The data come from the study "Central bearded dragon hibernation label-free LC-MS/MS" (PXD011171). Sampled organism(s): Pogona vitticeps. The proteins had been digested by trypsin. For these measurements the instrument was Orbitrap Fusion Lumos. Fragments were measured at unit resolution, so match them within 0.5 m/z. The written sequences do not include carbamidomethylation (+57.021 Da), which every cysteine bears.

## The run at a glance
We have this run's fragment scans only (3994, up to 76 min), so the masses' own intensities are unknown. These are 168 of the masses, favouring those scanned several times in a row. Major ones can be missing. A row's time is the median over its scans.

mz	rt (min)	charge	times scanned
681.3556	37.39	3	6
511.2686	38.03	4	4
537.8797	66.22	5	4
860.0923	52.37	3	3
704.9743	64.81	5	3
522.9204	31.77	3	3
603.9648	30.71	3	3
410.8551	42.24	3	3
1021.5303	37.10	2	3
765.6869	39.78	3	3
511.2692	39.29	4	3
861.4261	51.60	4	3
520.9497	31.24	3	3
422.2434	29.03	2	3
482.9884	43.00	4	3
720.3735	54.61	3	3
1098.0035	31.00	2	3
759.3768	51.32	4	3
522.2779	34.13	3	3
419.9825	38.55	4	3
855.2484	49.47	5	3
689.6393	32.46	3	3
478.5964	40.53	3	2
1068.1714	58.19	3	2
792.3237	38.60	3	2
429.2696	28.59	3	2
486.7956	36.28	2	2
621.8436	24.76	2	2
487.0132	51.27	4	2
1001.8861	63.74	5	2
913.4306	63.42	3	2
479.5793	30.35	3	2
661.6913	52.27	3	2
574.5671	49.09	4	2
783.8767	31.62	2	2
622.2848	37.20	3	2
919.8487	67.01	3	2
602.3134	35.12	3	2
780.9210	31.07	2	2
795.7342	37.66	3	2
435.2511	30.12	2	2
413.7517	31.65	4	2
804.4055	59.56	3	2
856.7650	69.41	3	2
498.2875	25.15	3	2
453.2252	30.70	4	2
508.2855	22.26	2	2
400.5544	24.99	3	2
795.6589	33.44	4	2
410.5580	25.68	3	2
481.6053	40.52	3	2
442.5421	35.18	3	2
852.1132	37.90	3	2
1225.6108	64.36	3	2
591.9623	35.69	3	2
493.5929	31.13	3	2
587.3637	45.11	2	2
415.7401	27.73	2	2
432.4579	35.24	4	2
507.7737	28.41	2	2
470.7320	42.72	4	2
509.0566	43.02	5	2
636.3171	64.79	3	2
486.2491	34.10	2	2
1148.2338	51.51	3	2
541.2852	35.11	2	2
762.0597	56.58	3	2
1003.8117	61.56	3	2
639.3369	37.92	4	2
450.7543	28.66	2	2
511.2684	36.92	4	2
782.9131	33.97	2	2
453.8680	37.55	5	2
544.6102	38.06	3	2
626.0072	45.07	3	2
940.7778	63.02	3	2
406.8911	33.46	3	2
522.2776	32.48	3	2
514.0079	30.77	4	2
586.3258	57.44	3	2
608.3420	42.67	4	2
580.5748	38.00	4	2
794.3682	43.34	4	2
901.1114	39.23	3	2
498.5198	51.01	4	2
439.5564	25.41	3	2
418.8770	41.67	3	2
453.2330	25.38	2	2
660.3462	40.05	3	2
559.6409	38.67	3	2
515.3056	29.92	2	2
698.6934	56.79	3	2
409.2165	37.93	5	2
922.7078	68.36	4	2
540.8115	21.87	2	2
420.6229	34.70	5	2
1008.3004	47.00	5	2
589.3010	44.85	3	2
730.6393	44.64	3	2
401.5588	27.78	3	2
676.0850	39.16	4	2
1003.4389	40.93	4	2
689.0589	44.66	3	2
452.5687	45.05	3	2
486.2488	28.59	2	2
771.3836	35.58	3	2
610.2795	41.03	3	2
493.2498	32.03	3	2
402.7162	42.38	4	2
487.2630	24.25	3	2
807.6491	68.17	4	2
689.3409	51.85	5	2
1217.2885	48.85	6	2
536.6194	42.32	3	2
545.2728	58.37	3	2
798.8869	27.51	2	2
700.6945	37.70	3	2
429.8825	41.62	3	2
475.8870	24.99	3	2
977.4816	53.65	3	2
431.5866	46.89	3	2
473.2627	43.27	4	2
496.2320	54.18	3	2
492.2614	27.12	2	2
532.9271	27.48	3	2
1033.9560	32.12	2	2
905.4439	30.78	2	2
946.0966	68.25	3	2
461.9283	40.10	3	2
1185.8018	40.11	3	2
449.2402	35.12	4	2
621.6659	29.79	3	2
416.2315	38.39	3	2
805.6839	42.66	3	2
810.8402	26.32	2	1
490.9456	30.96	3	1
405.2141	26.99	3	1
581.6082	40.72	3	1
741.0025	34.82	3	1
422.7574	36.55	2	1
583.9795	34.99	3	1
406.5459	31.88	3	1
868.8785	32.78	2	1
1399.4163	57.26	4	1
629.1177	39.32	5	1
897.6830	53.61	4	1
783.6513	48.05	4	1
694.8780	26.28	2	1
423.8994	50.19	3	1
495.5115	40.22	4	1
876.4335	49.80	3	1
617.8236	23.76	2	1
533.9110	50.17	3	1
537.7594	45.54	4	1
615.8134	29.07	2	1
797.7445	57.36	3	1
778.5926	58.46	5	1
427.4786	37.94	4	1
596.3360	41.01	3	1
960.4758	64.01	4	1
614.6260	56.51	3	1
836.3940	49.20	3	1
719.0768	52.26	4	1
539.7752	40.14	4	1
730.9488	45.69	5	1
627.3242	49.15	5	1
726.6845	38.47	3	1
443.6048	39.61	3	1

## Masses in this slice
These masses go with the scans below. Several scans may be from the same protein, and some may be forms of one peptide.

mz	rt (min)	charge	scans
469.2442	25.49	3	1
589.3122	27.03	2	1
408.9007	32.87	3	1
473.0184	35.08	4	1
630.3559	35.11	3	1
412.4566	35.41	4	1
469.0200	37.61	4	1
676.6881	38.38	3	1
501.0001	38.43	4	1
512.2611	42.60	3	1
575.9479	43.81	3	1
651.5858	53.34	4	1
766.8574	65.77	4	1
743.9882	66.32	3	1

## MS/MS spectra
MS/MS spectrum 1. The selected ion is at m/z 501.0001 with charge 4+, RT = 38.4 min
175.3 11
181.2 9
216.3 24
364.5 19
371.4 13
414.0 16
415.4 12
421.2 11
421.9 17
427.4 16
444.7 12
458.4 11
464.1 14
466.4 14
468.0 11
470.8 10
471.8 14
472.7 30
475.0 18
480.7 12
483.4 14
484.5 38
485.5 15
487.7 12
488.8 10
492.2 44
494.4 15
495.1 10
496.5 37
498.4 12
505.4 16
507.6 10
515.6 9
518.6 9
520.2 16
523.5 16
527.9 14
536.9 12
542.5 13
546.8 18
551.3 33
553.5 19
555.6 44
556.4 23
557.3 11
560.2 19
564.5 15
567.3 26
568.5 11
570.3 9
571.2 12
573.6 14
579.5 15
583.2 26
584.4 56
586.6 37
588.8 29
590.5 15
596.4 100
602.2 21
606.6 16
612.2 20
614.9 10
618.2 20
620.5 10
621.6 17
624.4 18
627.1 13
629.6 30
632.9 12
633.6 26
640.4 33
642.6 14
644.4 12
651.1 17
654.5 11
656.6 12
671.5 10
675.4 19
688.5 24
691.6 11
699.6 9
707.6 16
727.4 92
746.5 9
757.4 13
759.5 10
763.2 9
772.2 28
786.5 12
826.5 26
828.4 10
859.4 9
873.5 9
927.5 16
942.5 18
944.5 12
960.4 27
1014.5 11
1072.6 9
Possible sequences: {"SQSWSRSAPSTVSSSYKR": "high, 99%"}
Source protein: Neurofilament medium polypeptide (NEFM, A0A6J0SBA8)
Fragment ions: {"175.3": "y1", "466.4": "y3", "553.5": "y4", "640.4": "y5", "727.4": "y6", "826.5": "y7", "927.5": "y8", "1014.5": "y9", "596.4": "y16+++", "494.4": "b9++", "496.5": "precursor-H2O++++"}

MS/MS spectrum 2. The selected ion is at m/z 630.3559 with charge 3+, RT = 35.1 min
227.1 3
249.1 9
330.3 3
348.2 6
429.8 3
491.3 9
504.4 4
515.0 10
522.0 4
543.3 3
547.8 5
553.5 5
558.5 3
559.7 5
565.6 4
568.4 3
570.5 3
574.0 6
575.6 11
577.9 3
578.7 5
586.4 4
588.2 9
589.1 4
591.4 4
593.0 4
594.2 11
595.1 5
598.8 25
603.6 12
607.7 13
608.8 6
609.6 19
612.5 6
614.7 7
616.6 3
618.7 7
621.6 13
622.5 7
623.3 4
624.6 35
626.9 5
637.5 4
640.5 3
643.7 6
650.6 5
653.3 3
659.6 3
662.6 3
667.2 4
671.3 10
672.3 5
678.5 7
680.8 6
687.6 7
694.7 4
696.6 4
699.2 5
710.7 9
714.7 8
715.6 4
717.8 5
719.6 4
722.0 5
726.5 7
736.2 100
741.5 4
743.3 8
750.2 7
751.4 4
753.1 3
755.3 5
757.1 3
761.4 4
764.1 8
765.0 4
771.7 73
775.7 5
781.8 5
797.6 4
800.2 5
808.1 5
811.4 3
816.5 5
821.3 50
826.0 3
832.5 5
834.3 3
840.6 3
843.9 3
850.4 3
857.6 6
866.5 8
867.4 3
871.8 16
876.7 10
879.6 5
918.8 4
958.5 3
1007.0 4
Possible sequences: {"M[Oxidation]TVAPSHVVRKNPPLAR": "high, 99%"}
Source protein: Microtubule-associated protein RP/EB family member 3 isoform X1 (MAPRE3, A0ABM5F8L7)
Fragment ions: {"575.6": "y10++", "736.2": "y13++", "491.3": "y13+++", "771.7": "y14++", "515.0": "y14+++", "821.3": "y15++", "871.8": "y16++", "249.1": "b2", "348.2": "b3", "624.6": "precursor-H2O+++"}

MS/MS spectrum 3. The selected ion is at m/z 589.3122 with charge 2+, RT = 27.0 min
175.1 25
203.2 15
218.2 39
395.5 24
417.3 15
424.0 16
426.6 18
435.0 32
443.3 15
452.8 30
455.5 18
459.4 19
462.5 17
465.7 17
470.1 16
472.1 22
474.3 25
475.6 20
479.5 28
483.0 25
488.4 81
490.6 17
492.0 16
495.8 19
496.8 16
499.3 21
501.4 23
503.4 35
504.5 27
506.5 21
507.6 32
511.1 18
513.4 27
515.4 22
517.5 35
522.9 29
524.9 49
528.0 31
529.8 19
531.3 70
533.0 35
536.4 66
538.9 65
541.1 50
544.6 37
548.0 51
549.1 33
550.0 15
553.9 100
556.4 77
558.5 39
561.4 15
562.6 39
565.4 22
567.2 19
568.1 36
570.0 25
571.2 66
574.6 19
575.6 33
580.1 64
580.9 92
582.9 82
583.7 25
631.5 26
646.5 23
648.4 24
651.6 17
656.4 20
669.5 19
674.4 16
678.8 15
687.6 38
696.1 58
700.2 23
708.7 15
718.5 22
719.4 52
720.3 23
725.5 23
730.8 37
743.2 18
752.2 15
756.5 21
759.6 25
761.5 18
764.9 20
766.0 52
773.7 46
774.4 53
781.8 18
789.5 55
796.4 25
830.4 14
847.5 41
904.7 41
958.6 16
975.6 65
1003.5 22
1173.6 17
Possible sequences: {"TTADGTKVTQR": "high, 99%"}
Source protein: Pyridoxal kinase (PDXK, A0ABM5FY06)
Fragment ions: {"503.4": "y4", "631.5": "y5", "789.5": "y7", "395.5": "y7++", "904.7": "y8", "452.8": "y8++", "975.6": "y9", "488.4": "y9++", "538.9": "y10++", "203.2": "b2", "774.4": "b8", "1003.5": "b10", "175.1": "y1 or a2", "580.1": "precursor-H2O++"}

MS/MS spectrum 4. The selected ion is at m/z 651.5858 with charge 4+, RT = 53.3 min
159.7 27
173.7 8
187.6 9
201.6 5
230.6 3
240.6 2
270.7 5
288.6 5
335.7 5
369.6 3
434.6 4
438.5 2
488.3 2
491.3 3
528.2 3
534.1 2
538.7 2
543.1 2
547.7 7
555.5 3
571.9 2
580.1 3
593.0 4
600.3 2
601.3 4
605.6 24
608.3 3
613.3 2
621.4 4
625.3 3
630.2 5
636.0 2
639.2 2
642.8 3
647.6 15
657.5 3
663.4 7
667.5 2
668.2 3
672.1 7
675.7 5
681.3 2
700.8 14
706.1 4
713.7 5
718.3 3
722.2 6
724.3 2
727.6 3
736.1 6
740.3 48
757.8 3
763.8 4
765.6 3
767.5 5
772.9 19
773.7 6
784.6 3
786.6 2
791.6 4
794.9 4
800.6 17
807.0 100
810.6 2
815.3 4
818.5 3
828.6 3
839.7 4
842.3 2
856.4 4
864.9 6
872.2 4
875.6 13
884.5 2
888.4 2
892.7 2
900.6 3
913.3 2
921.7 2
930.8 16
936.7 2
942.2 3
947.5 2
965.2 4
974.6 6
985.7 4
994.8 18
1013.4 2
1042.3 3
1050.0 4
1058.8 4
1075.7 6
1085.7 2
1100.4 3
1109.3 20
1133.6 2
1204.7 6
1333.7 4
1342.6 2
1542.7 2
Possible sequences: {"SVTVTQKMEEHEETVAEKLVSTK": "high, 99%"}
Source protein: Neurofilament medium polypeptide (NEFM, A0A6J0SBA8)
Fragment ions: {"974.6": "y9", "1075.7": "y10", "1204.7": "y11", "1333.7": "y12", "667.5": "y12++", "736.1": "y13++", "800.6": "y14++", "930.8": "y16++", "994.8": "y17++", "1109.3": "y19++", "772.9": "y20+++", "488.3": "b5", "1133.6": "b10", "636.0": "b11++", "700.8": "b12++", "900.6": "b16++", "965.2": "b17++", "1085.7": "b19++", "875.6": "y8 or b8"}

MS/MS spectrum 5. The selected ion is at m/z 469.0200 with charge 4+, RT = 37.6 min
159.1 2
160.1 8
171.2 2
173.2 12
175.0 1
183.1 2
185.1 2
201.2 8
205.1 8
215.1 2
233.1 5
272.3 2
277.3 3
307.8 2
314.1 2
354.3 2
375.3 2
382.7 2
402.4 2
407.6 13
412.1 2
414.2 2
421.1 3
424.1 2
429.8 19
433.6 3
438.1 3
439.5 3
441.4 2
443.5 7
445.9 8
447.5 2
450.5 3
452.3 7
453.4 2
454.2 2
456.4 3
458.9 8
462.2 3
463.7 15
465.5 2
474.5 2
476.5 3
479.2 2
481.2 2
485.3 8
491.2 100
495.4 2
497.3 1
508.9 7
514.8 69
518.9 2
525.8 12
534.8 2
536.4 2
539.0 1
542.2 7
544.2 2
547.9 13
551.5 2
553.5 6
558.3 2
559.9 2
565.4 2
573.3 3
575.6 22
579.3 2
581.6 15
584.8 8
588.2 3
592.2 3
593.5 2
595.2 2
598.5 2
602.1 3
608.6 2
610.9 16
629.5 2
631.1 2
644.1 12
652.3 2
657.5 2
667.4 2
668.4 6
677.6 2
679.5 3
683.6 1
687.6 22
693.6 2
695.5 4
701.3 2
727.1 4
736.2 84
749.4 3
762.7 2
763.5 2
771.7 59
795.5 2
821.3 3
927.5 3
Against scan 2, the neutral mass is about 15.99 Da lighter. The peaks in common include scan 2's y10++, y13++, y13+++, y14++ and y14+++. Shifted by that mass: that scan's b2 to 233.1.
Possible sequences: {"MTVAPSHVVRKNPPLAR": "high, 99%"}
Source protein: Microtubule-associated protein RP/EB family member 3 isoform X1 (MAPRE3, A0ABM5F8L7)
Fragment ions: {"456.4": "y4", "553.5": "y5", "667.4": "y6", "476.5": "y8++", "525.8": "y9++", "575.6": "y10++", "644.1": "y11++", "429.8": "y11+++", "687.6": "y12++", "458.9": "y12+++", "736.2": "y13++", "491.2": "y13+++", "771.7": "y14++", "514.8": "y14+++", "547.9": "y15+++", "581.6": "y16+++", "233.1": "b2", "215.1": "b2-H2O", "205.1": "a2"}

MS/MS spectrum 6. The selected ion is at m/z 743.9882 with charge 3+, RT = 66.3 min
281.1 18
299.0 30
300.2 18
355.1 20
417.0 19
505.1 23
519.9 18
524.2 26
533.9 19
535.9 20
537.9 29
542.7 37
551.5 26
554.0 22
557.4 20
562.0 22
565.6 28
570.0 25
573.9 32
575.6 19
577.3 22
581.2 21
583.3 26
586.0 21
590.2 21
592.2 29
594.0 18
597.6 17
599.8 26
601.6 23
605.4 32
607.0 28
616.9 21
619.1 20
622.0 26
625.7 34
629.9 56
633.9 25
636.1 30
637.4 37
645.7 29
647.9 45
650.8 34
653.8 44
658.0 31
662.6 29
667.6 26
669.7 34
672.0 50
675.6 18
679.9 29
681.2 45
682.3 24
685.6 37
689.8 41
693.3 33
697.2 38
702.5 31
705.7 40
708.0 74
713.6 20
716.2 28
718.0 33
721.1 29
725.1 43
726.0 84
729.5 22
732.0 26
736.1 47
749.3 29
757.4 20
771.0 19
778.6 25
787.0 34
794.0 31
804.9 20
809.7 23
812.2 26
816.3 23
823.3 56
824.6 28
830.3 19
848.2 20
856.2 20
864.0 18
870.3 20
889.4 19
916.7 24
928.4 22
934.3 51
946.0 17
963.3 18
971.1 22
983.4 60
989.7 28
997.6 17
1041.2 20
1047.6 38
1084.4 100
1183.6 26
Possible sequences: {"MAVDEMEQLVTCSMDDTVR": "fairly high, 90%"}
Source protein: WD repeat-containing protein 1 isoform X1 (WDR1, A0A6J0VHY6)
Fragment ions: {"605.4": "y5", "823.3": "y7", "983.4": "y8", "1084.4": "y9", "542.7": "y9++", "1183.6": "y10", "592.2": "y10++", "934.3": "b8", "1047.6": "b9", "524.2": "b9++", "573.9": "b10++", "928.4": "b16++"}

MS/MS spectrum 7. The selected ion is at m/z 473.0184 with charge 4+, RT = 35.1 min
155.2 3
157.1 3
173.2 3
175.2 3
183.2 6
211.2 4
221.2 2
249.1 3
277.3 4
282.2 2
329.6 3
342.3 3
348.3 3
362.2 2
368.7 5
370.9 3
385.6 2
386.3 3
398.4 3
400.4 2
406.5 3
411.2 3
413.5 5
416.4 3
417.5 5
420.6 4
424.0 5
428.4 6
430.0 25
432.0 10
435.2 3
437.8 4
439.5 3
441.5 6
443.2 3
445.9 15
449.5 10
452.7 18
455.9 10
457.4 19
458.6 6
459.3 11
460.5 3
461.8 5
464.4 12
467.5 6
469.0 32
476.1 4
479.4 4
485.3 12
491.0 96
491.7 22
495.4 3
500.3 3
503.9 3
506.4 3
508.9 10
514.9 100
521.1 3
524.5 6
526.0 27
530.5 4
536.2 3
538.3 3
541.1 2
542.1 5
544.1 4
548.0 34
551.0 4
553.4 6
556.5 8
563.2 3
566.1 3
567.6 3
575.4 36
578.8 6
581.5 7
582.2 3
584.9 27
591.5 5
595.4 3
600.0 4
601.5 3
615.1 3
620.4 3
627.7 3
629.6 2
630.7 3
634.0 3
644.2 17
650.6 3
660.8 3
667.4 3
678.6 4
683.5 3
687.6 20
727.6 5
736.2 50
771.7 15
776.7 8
Same neutral mass as scan 2, in a different charge state and at about the same time. The peaks in common include that scan's b2, y10++, y13++, y13+++, y14++ and y14+++.
Possible sequences: {"M[Oxidation]TVAPSHVVRKNPPLAR": "high, 99%"}
Source protein: Microtubule-associated protein RP/EB family member 3 isoform X1 (MAPRE3, A0ABM5F8L7)
Fragment ions: {"175.2": "y1", "553.4": "y5", "667.4": "y6", "526.0": "y9++", "575.4": "y10++", "644.2": "y11++", "430.0": "y11+++", "687.6": "y12++", "736.2": "y13++", "491.0": "y13+++", "771.7": "y14++", "514.9": "y14+++", "249.1": "b2", "548.0": "b10++ or y15+++"}

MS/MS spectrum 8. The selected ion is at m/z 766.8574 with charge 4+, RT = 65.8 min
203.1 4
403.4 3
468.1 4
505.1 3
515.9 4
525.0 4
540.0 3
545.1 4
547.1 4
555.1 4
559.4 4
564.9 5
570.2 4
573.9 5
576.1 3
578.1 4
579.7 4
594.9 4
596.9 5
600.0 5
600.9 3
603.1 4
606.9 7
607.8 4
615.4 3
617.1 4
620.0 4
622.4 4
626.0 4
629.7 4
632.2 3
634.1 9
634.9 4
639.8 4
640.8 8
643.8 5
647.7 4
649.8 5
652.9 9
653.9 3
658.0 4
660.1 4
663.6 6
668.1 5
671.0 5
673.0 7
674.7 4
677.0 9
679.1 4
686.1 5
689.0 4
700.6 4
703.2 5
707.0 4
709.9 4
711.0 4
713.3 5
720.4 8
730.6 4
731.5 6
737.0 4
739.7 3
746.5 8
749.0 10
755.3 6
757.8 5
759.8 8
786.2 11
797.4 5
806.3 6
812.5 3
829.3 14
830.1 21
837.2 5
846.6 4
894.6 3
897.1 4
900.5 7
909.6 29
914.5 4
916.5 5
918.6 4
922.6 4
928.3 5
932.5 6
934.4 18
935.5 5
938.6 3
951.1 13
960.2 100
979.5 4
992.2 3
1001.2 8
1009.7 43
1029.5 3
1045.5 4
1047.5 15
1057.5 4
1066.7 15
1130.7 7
Compared with scan 6, this peptide measures about 834.46 Da heavier. Recurring here: scan 6's b8 and b9. Moved by the same mass, divided by the ion's charge: that scan's y9++ to 960.2 (y16++ here).
Possible sequences: {"MAVDEMEQLVTCSMDDTVRYTSLNKK": "high, 99%"}
Source protein: WD repeat-containing protein 1 isoform X1 (WDR1, A0A6J0VHY6)
Fragment ions: {"720.4": "y12++", "786.2": "y13++", "829.3": "y14++", "909.6": "y15++", "960.2": "y16++", "203.1": "b2", "806.3": "b7", "934.4": "b8", "1047.5": "b9", "951.1": "y16-H2O++", "1009.7": "y8 or y17++", "935.5": "b8 isotope"}

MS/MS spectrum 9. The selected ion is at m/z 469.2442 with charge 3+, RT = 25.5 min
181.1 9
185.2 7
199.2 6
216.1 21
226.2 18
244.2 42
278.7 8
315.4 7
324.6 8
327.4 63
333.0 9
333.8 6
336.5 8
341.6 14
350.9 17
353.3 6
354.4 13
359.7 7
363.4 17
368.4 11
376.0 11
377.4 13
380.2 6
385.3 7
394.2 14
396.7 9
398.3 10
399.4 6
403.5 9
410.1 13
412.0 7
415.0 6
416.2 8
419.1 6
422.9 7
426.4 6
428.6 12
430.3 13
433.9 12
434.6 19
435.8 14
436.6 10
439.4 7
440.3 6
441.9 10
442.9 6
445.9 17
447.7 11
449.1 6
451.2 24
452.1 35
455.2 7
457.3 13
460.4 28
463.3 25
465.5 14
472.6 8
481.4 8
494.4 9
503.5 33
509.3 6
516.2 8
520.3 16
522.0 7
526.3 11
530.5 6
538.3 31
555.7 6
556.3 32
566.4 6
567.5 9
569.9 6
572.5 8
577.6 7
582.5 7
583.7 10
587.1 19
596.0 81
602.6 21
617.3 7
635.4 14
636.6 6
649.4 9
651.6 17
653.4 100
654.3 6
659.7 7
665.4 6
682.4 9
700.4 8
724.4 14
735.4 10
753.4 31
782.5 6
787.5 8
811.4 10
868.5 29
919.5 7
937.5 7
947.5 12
Possible sequences: {"SQGKHGSAPSPQPK": "high, 99%"}
Source protein: FYVE, RhoGEF and PH domain-containing protein 4 isoform X1 (FGD4, A0A6J0TNX6)
Fragment ions: {"244.2": "y2", "556.3": "y5", "653.4": "y6", "327.4": "y6++", "724.4": "y7", "811.4": "y8", "868.5": "y9", "503.5": "y10++", "567.5": "y11++", "596.0": "y12++", "216.1": "b2", "538.3": "b5", "682.4": "b7", "341.6": "b7++", "753.4": "b8", "377.4": "b8++", "937.5": "b10", "226.2": "y2-H2O", "451.2": "y4-H2O", "635.4": "y6-H2O", "735.4": "b8-H2O", "368.4": "b8-H2O++", "460.4": "b10-H2O++", "463.3": "precursor-H2O+++", "654.3": "y6 isotope"}

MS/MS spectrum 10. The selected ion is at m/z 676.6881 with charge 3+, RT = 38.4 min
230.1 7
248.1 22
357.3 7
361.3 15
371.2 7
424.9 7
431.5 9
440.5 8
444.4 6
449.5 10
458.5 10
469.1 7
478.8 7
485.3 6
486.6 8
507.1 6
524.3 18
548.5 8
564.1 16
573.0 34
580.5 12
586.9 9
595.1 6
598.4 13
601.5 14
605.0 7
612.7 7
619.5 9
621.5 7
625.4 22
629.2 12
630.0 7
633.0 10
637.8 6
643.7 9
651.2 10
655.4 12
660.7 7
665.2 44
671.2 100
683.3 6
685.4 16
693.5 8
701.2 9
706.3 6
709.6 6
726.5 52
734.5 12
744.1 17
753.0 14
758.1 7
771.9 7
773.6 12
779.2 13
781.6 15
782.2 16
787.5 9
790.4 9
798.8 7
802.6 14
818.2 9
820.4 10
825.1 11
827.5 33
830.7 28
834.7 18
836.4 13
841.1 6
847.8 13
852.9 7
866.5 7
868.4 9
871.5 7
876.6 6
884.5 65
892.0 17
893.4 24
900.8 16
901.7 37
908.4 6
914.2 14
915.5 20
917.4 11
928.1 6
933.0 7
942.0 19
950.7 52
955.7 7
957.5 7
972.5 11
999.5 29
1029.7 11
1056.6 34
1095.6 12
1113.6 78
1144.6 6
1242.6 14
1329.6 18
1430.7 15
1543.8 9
Possible sequences: {"KVEKITSEGGDGTTTYITK": "high, 99%"}
Source protein: Neurofilament medium polypeptide (NEFM, A0A6J0SBA8)
Fragment ions: {"248.1": "y2", "361.3": "y3", "524.3": "y4", "625.4": "y5", "726.5": "y6", "827.5": "y7", "884.5": "y8", "999.5": "y9", "1056.6": "y10", "1113.6": "y11", "1242.6": "y12", "1329.6": "y13", "665.2": "y13++", "1430.7": "y14", "1543.8": "y15", "836.4": "y16++", "950.7": "y18++", "357.3": "b3", "485.3": "b4", "598.4": "b5", "915.5": "b8", "458.5": "b8++", "972.5": "b9", "1029.7": "b10", "1144.6": "b11", "573.0": "b11++", "601.5": "b12++", "753.0": "b15++", "834.7": "b16++", "866.5": "y8-H2O", "1095.6": "y11-H2O", "548.5": "y11-H2O++", "892.0": "y17-H2O++", "580.5": "b5-H2O", "693.5": "b14-H2O++", "744.1": "b15-H2O++"}

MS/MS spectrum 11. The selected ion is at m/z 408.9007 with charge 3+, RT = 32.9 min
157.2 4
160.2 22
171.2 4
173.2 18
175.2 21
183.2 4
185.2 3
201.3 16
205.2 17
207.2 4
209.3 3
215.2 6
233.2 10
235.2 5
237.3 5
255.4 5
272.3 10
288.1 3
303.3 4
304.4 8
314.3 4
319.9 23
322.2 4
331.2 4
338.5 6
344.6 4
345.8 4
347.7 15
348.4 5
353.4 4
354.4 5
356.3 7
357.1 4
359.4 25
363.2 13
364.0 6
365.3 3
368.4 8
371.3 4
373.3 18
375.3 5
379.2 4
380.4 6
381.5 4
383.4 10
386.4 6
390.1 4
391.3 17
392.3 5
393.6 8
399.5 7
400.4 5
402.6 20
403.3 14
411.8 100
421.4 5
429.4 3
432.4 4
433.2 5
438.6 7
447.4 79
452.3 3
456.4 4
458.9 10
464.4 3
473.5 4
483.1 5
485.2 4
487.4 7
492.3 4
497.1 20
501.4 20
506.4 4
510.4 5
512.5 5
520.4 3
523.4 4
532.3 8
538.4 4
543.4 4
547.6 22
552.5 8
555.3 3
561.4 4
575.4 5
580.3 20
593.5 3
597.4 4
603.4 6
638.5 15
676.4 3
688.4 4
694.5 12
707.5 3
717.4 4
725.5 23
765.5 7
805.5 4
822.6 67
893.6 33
Relative to scan 5, this peptide measures about 648.37 Da lighter. Shared peaks include that scan's b2. Shifted by that mass, divided by the ion's charge: scan 5's y11++ to 319.9 (y5++ here), y13++ to 411.8 (y7++ here), y14++ to 447.4 (y8++ here).
Possible sequences: {"MTVAPSHVVRK": "high, 99%"}
Source protein: Microtubule-associated protein RP/EB family member 3 isoform X1 (MAPRE3, A0ABM5F8L7)
Fragment ions: {"303.3": "y2", "501.4": "y4", "638.5": "y5", "319.9": "y5++", "725.5": "y6", "822.6": "y7", "411.8": "y7++", "893.6": "y8", "447.4": "y8++", "497.1": "y9++", "547.6": "y10++", "233.2": "b2", "205.2": "a2"}

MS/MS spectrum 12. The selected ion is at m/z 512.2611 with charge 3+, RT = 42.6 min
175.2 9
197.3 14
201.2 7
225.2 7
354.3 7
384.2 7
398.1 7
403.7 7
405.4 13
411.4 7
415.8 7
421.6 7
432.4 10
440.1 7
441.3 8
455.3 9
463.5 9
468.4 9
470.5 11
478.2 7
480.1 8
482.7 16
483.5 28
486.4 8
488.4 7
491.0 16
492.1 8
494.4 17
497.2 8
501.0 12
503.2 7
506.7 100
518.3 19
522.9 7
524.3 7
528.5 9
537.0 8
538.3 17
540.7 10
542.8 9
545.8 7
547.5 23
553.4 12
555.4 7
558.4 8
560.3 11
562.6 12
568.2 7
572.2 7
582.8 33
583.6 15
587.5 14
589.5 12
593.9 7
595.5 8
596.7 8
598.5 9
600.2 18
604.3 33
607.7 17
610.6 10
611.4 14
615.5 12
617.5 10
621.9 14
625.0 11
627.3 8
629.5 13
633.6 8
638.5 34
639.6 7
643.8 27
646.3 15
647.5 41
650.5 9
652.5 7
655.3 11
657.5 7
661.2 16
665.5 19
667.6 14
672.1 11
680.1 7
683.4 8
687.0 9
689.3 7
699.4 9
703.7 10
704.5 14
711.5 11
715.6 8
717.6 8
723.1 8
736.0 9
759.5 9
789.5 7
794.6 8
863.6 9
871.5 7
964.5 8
Possible sequences: {"QLEAETGCKIMVR": "high, 99%"}
Source protein: KH domain-containing RNA-binding protein QKI isoform X2 (QKI, A0ABM5FYN8)
Fragment ions: {"175.2": "y1", "405.4": "y3", "518.3": "y4", "646.3": "y5", "403.7": "y6++", "863.6": "y7", "432.4": "y7++", "964.5": "y8", "482.7": "y8++", "547.5": "y9++", "582.8": "y10++", "647.5": "y11++", "638.5": "y11-H2O++", "506.7": "precursor-H2O+++"}

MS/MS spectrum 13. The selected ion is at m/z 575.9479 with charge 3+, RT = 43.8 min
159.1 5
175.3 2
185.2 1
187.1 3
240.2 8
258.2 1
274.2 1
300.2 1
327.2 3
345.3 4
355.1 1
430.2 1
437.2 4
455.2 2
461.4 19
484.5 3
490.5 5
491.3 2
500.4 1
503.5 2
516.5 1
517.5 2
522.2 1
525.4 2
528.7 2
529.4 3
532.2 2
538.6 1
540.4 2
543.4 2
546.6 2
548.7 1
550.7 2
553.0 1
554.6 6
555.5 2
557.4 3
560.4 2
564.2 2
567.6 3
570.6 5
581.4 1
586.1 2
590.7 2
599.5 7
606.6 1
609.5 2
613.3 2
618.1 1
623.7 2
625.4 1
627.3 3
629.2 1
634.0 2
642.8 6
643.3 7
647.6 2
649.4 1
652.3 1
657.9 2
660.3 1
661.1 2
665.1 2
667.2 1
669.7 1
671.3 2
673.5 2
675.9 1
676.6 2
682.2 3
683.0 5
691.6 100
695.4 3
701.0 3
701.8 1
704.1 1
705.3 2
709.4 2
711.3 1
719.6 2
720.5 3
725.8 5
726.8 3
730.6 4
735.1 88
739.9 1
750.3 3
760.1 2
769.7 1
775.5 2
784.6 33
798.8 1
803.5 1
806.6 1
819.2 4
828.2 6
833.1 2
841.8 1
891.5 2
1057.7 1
Possible sequences: {"ASVSPSSGFRSQSWSR": "high, 99%"}
Source protein: Neurofilament medium polypeptide (NEFM, A0A6J0SBA8)
Fragment ions: {"750.3": "y6", "599.5": "y10++", "691.6": "y12++", "461.4": "y12+++", "735.1": "y13++", "784.6": "y14++", "828.2": "y15++", "345.3": "b4", "529.4": "b6", "673.5": "b8", "240.2": "b3-H2O", "327.2": "b4-H2O"}

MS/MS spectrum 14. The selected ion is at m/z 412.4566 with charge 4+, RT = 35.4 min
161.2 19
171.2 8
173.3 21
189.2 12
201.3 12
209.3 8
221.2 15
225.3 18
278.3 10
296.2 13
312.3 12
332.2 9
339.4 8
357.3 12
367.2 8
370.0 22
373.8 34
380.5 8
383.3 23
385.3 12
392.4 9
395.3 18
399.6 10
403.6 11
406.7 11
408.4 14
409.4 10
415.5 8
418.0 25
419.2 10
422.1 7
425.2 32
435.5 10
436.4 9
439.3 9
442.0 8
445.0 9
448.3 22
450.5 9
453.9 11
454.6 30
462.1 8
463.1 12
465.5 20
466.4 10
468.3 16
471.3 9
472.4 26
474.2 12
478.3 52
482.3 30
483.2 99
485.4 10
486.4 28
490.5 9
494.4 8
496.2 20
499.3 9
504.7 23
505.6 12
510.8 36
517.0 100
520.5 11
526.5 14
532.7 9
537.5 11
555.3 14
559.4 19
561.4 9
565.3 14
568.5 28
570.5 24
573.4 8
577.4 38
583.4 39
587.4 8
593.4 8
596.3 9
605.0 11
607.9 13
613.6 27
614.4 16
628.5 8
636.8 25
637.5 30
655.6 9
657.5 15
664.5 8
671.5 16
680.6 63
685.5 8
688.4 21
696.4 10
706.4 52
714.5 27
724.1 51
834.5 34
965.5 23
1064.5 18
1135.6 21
Possible sequences: {"VTSSHAVMKEVKESD": "high, 99%"}
Source protein: Neurofilament medium polypeptide (NEFM, A0A6J0SBA8)
Fragment ions: {"221.2": "y2", "478.3": "y4", "577.4": "y5", "706.4": "y6", "834.5": "y7", "418.0": "y7++", "965.5": "y8", "483.2": "y8++", "1064.5": "y9", "1135.6": "y10", "568.5": "y10++", "636.8": "y11++", "425.2": "y11+++", "680.6": "y12++", "724.1": "y13++", "517.0": "y14+++", "583.4": "b6", "471.3": "b9++", "688.4": "y6-H2O", "494.4": "b5-H2O", "565.3": "b6-H2O", "664.5": "b7-H2O", "555.3": "a6"}

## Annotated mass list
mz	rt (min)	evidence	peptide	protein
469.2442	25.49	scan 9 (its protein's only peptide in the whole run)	SQGKHGSAPSPQPK	FGD4 (rests on one peptide)
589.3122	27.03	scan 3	TTADGTKVTQR	PDXK
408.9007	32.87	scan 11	MTVAPSHVVRK	MAPRE3
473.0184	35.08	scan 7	M[Oxidation]TVAPSHVVRKNPPLAR	MAPRE3
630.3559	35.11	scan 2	M[Oxidation]TVAPSHVVRKNPPLAR	MAPRE3
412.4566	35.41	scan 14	VTSSHAVMKEVKESD	NEFM
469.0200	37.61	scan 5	MTVAPSHVVRKNPPLAR	MAPRE3
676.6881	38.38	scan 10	KVEKITSEGGDGTTTYITK	NEFM
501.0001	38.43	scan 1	SQSWSRSAPSTVSSSYKR	NEFM
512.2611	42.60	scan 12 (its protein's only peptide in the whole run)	QLEAETGCKIMVR	QKI (rests on one peptide)
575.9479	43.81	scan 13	ASVSPSSGFRSQSWSR	NEFM
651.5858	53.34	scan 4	SVTVTQKMEEHEETVAEKLVSTK	NEFM
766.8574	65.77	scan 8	MAVDEMEQLVTCSMDDTVRYTSLNKK	WDR1
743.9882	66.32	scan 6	MAVDEMEQLVTCSMDDTVR	WDR1

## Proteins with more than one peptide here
- Scans 1, 4, 10, 13 and 14: 5 peptides of Neurofilament medium polypeptide (NEFM, A0A6J0SBA8). These scans cover residues 26-53, 878-919 and 924-938 of its 938 residues.
- Scans 2, 5, 7 and 11: 2 peptides of Microtubule-associated protein RP/EB family member 3 isoform X1 (MAPRE3, A0ABM5F8L7). These scans cover residues 175-191 of its 280 residues.
- Scans 6 and 8: 2 peptides of WD repeat-containing protein 1 isoform X1 (WDR1, A0A6J0VHY6). These scans cover residues 371-396 of its 607 residues.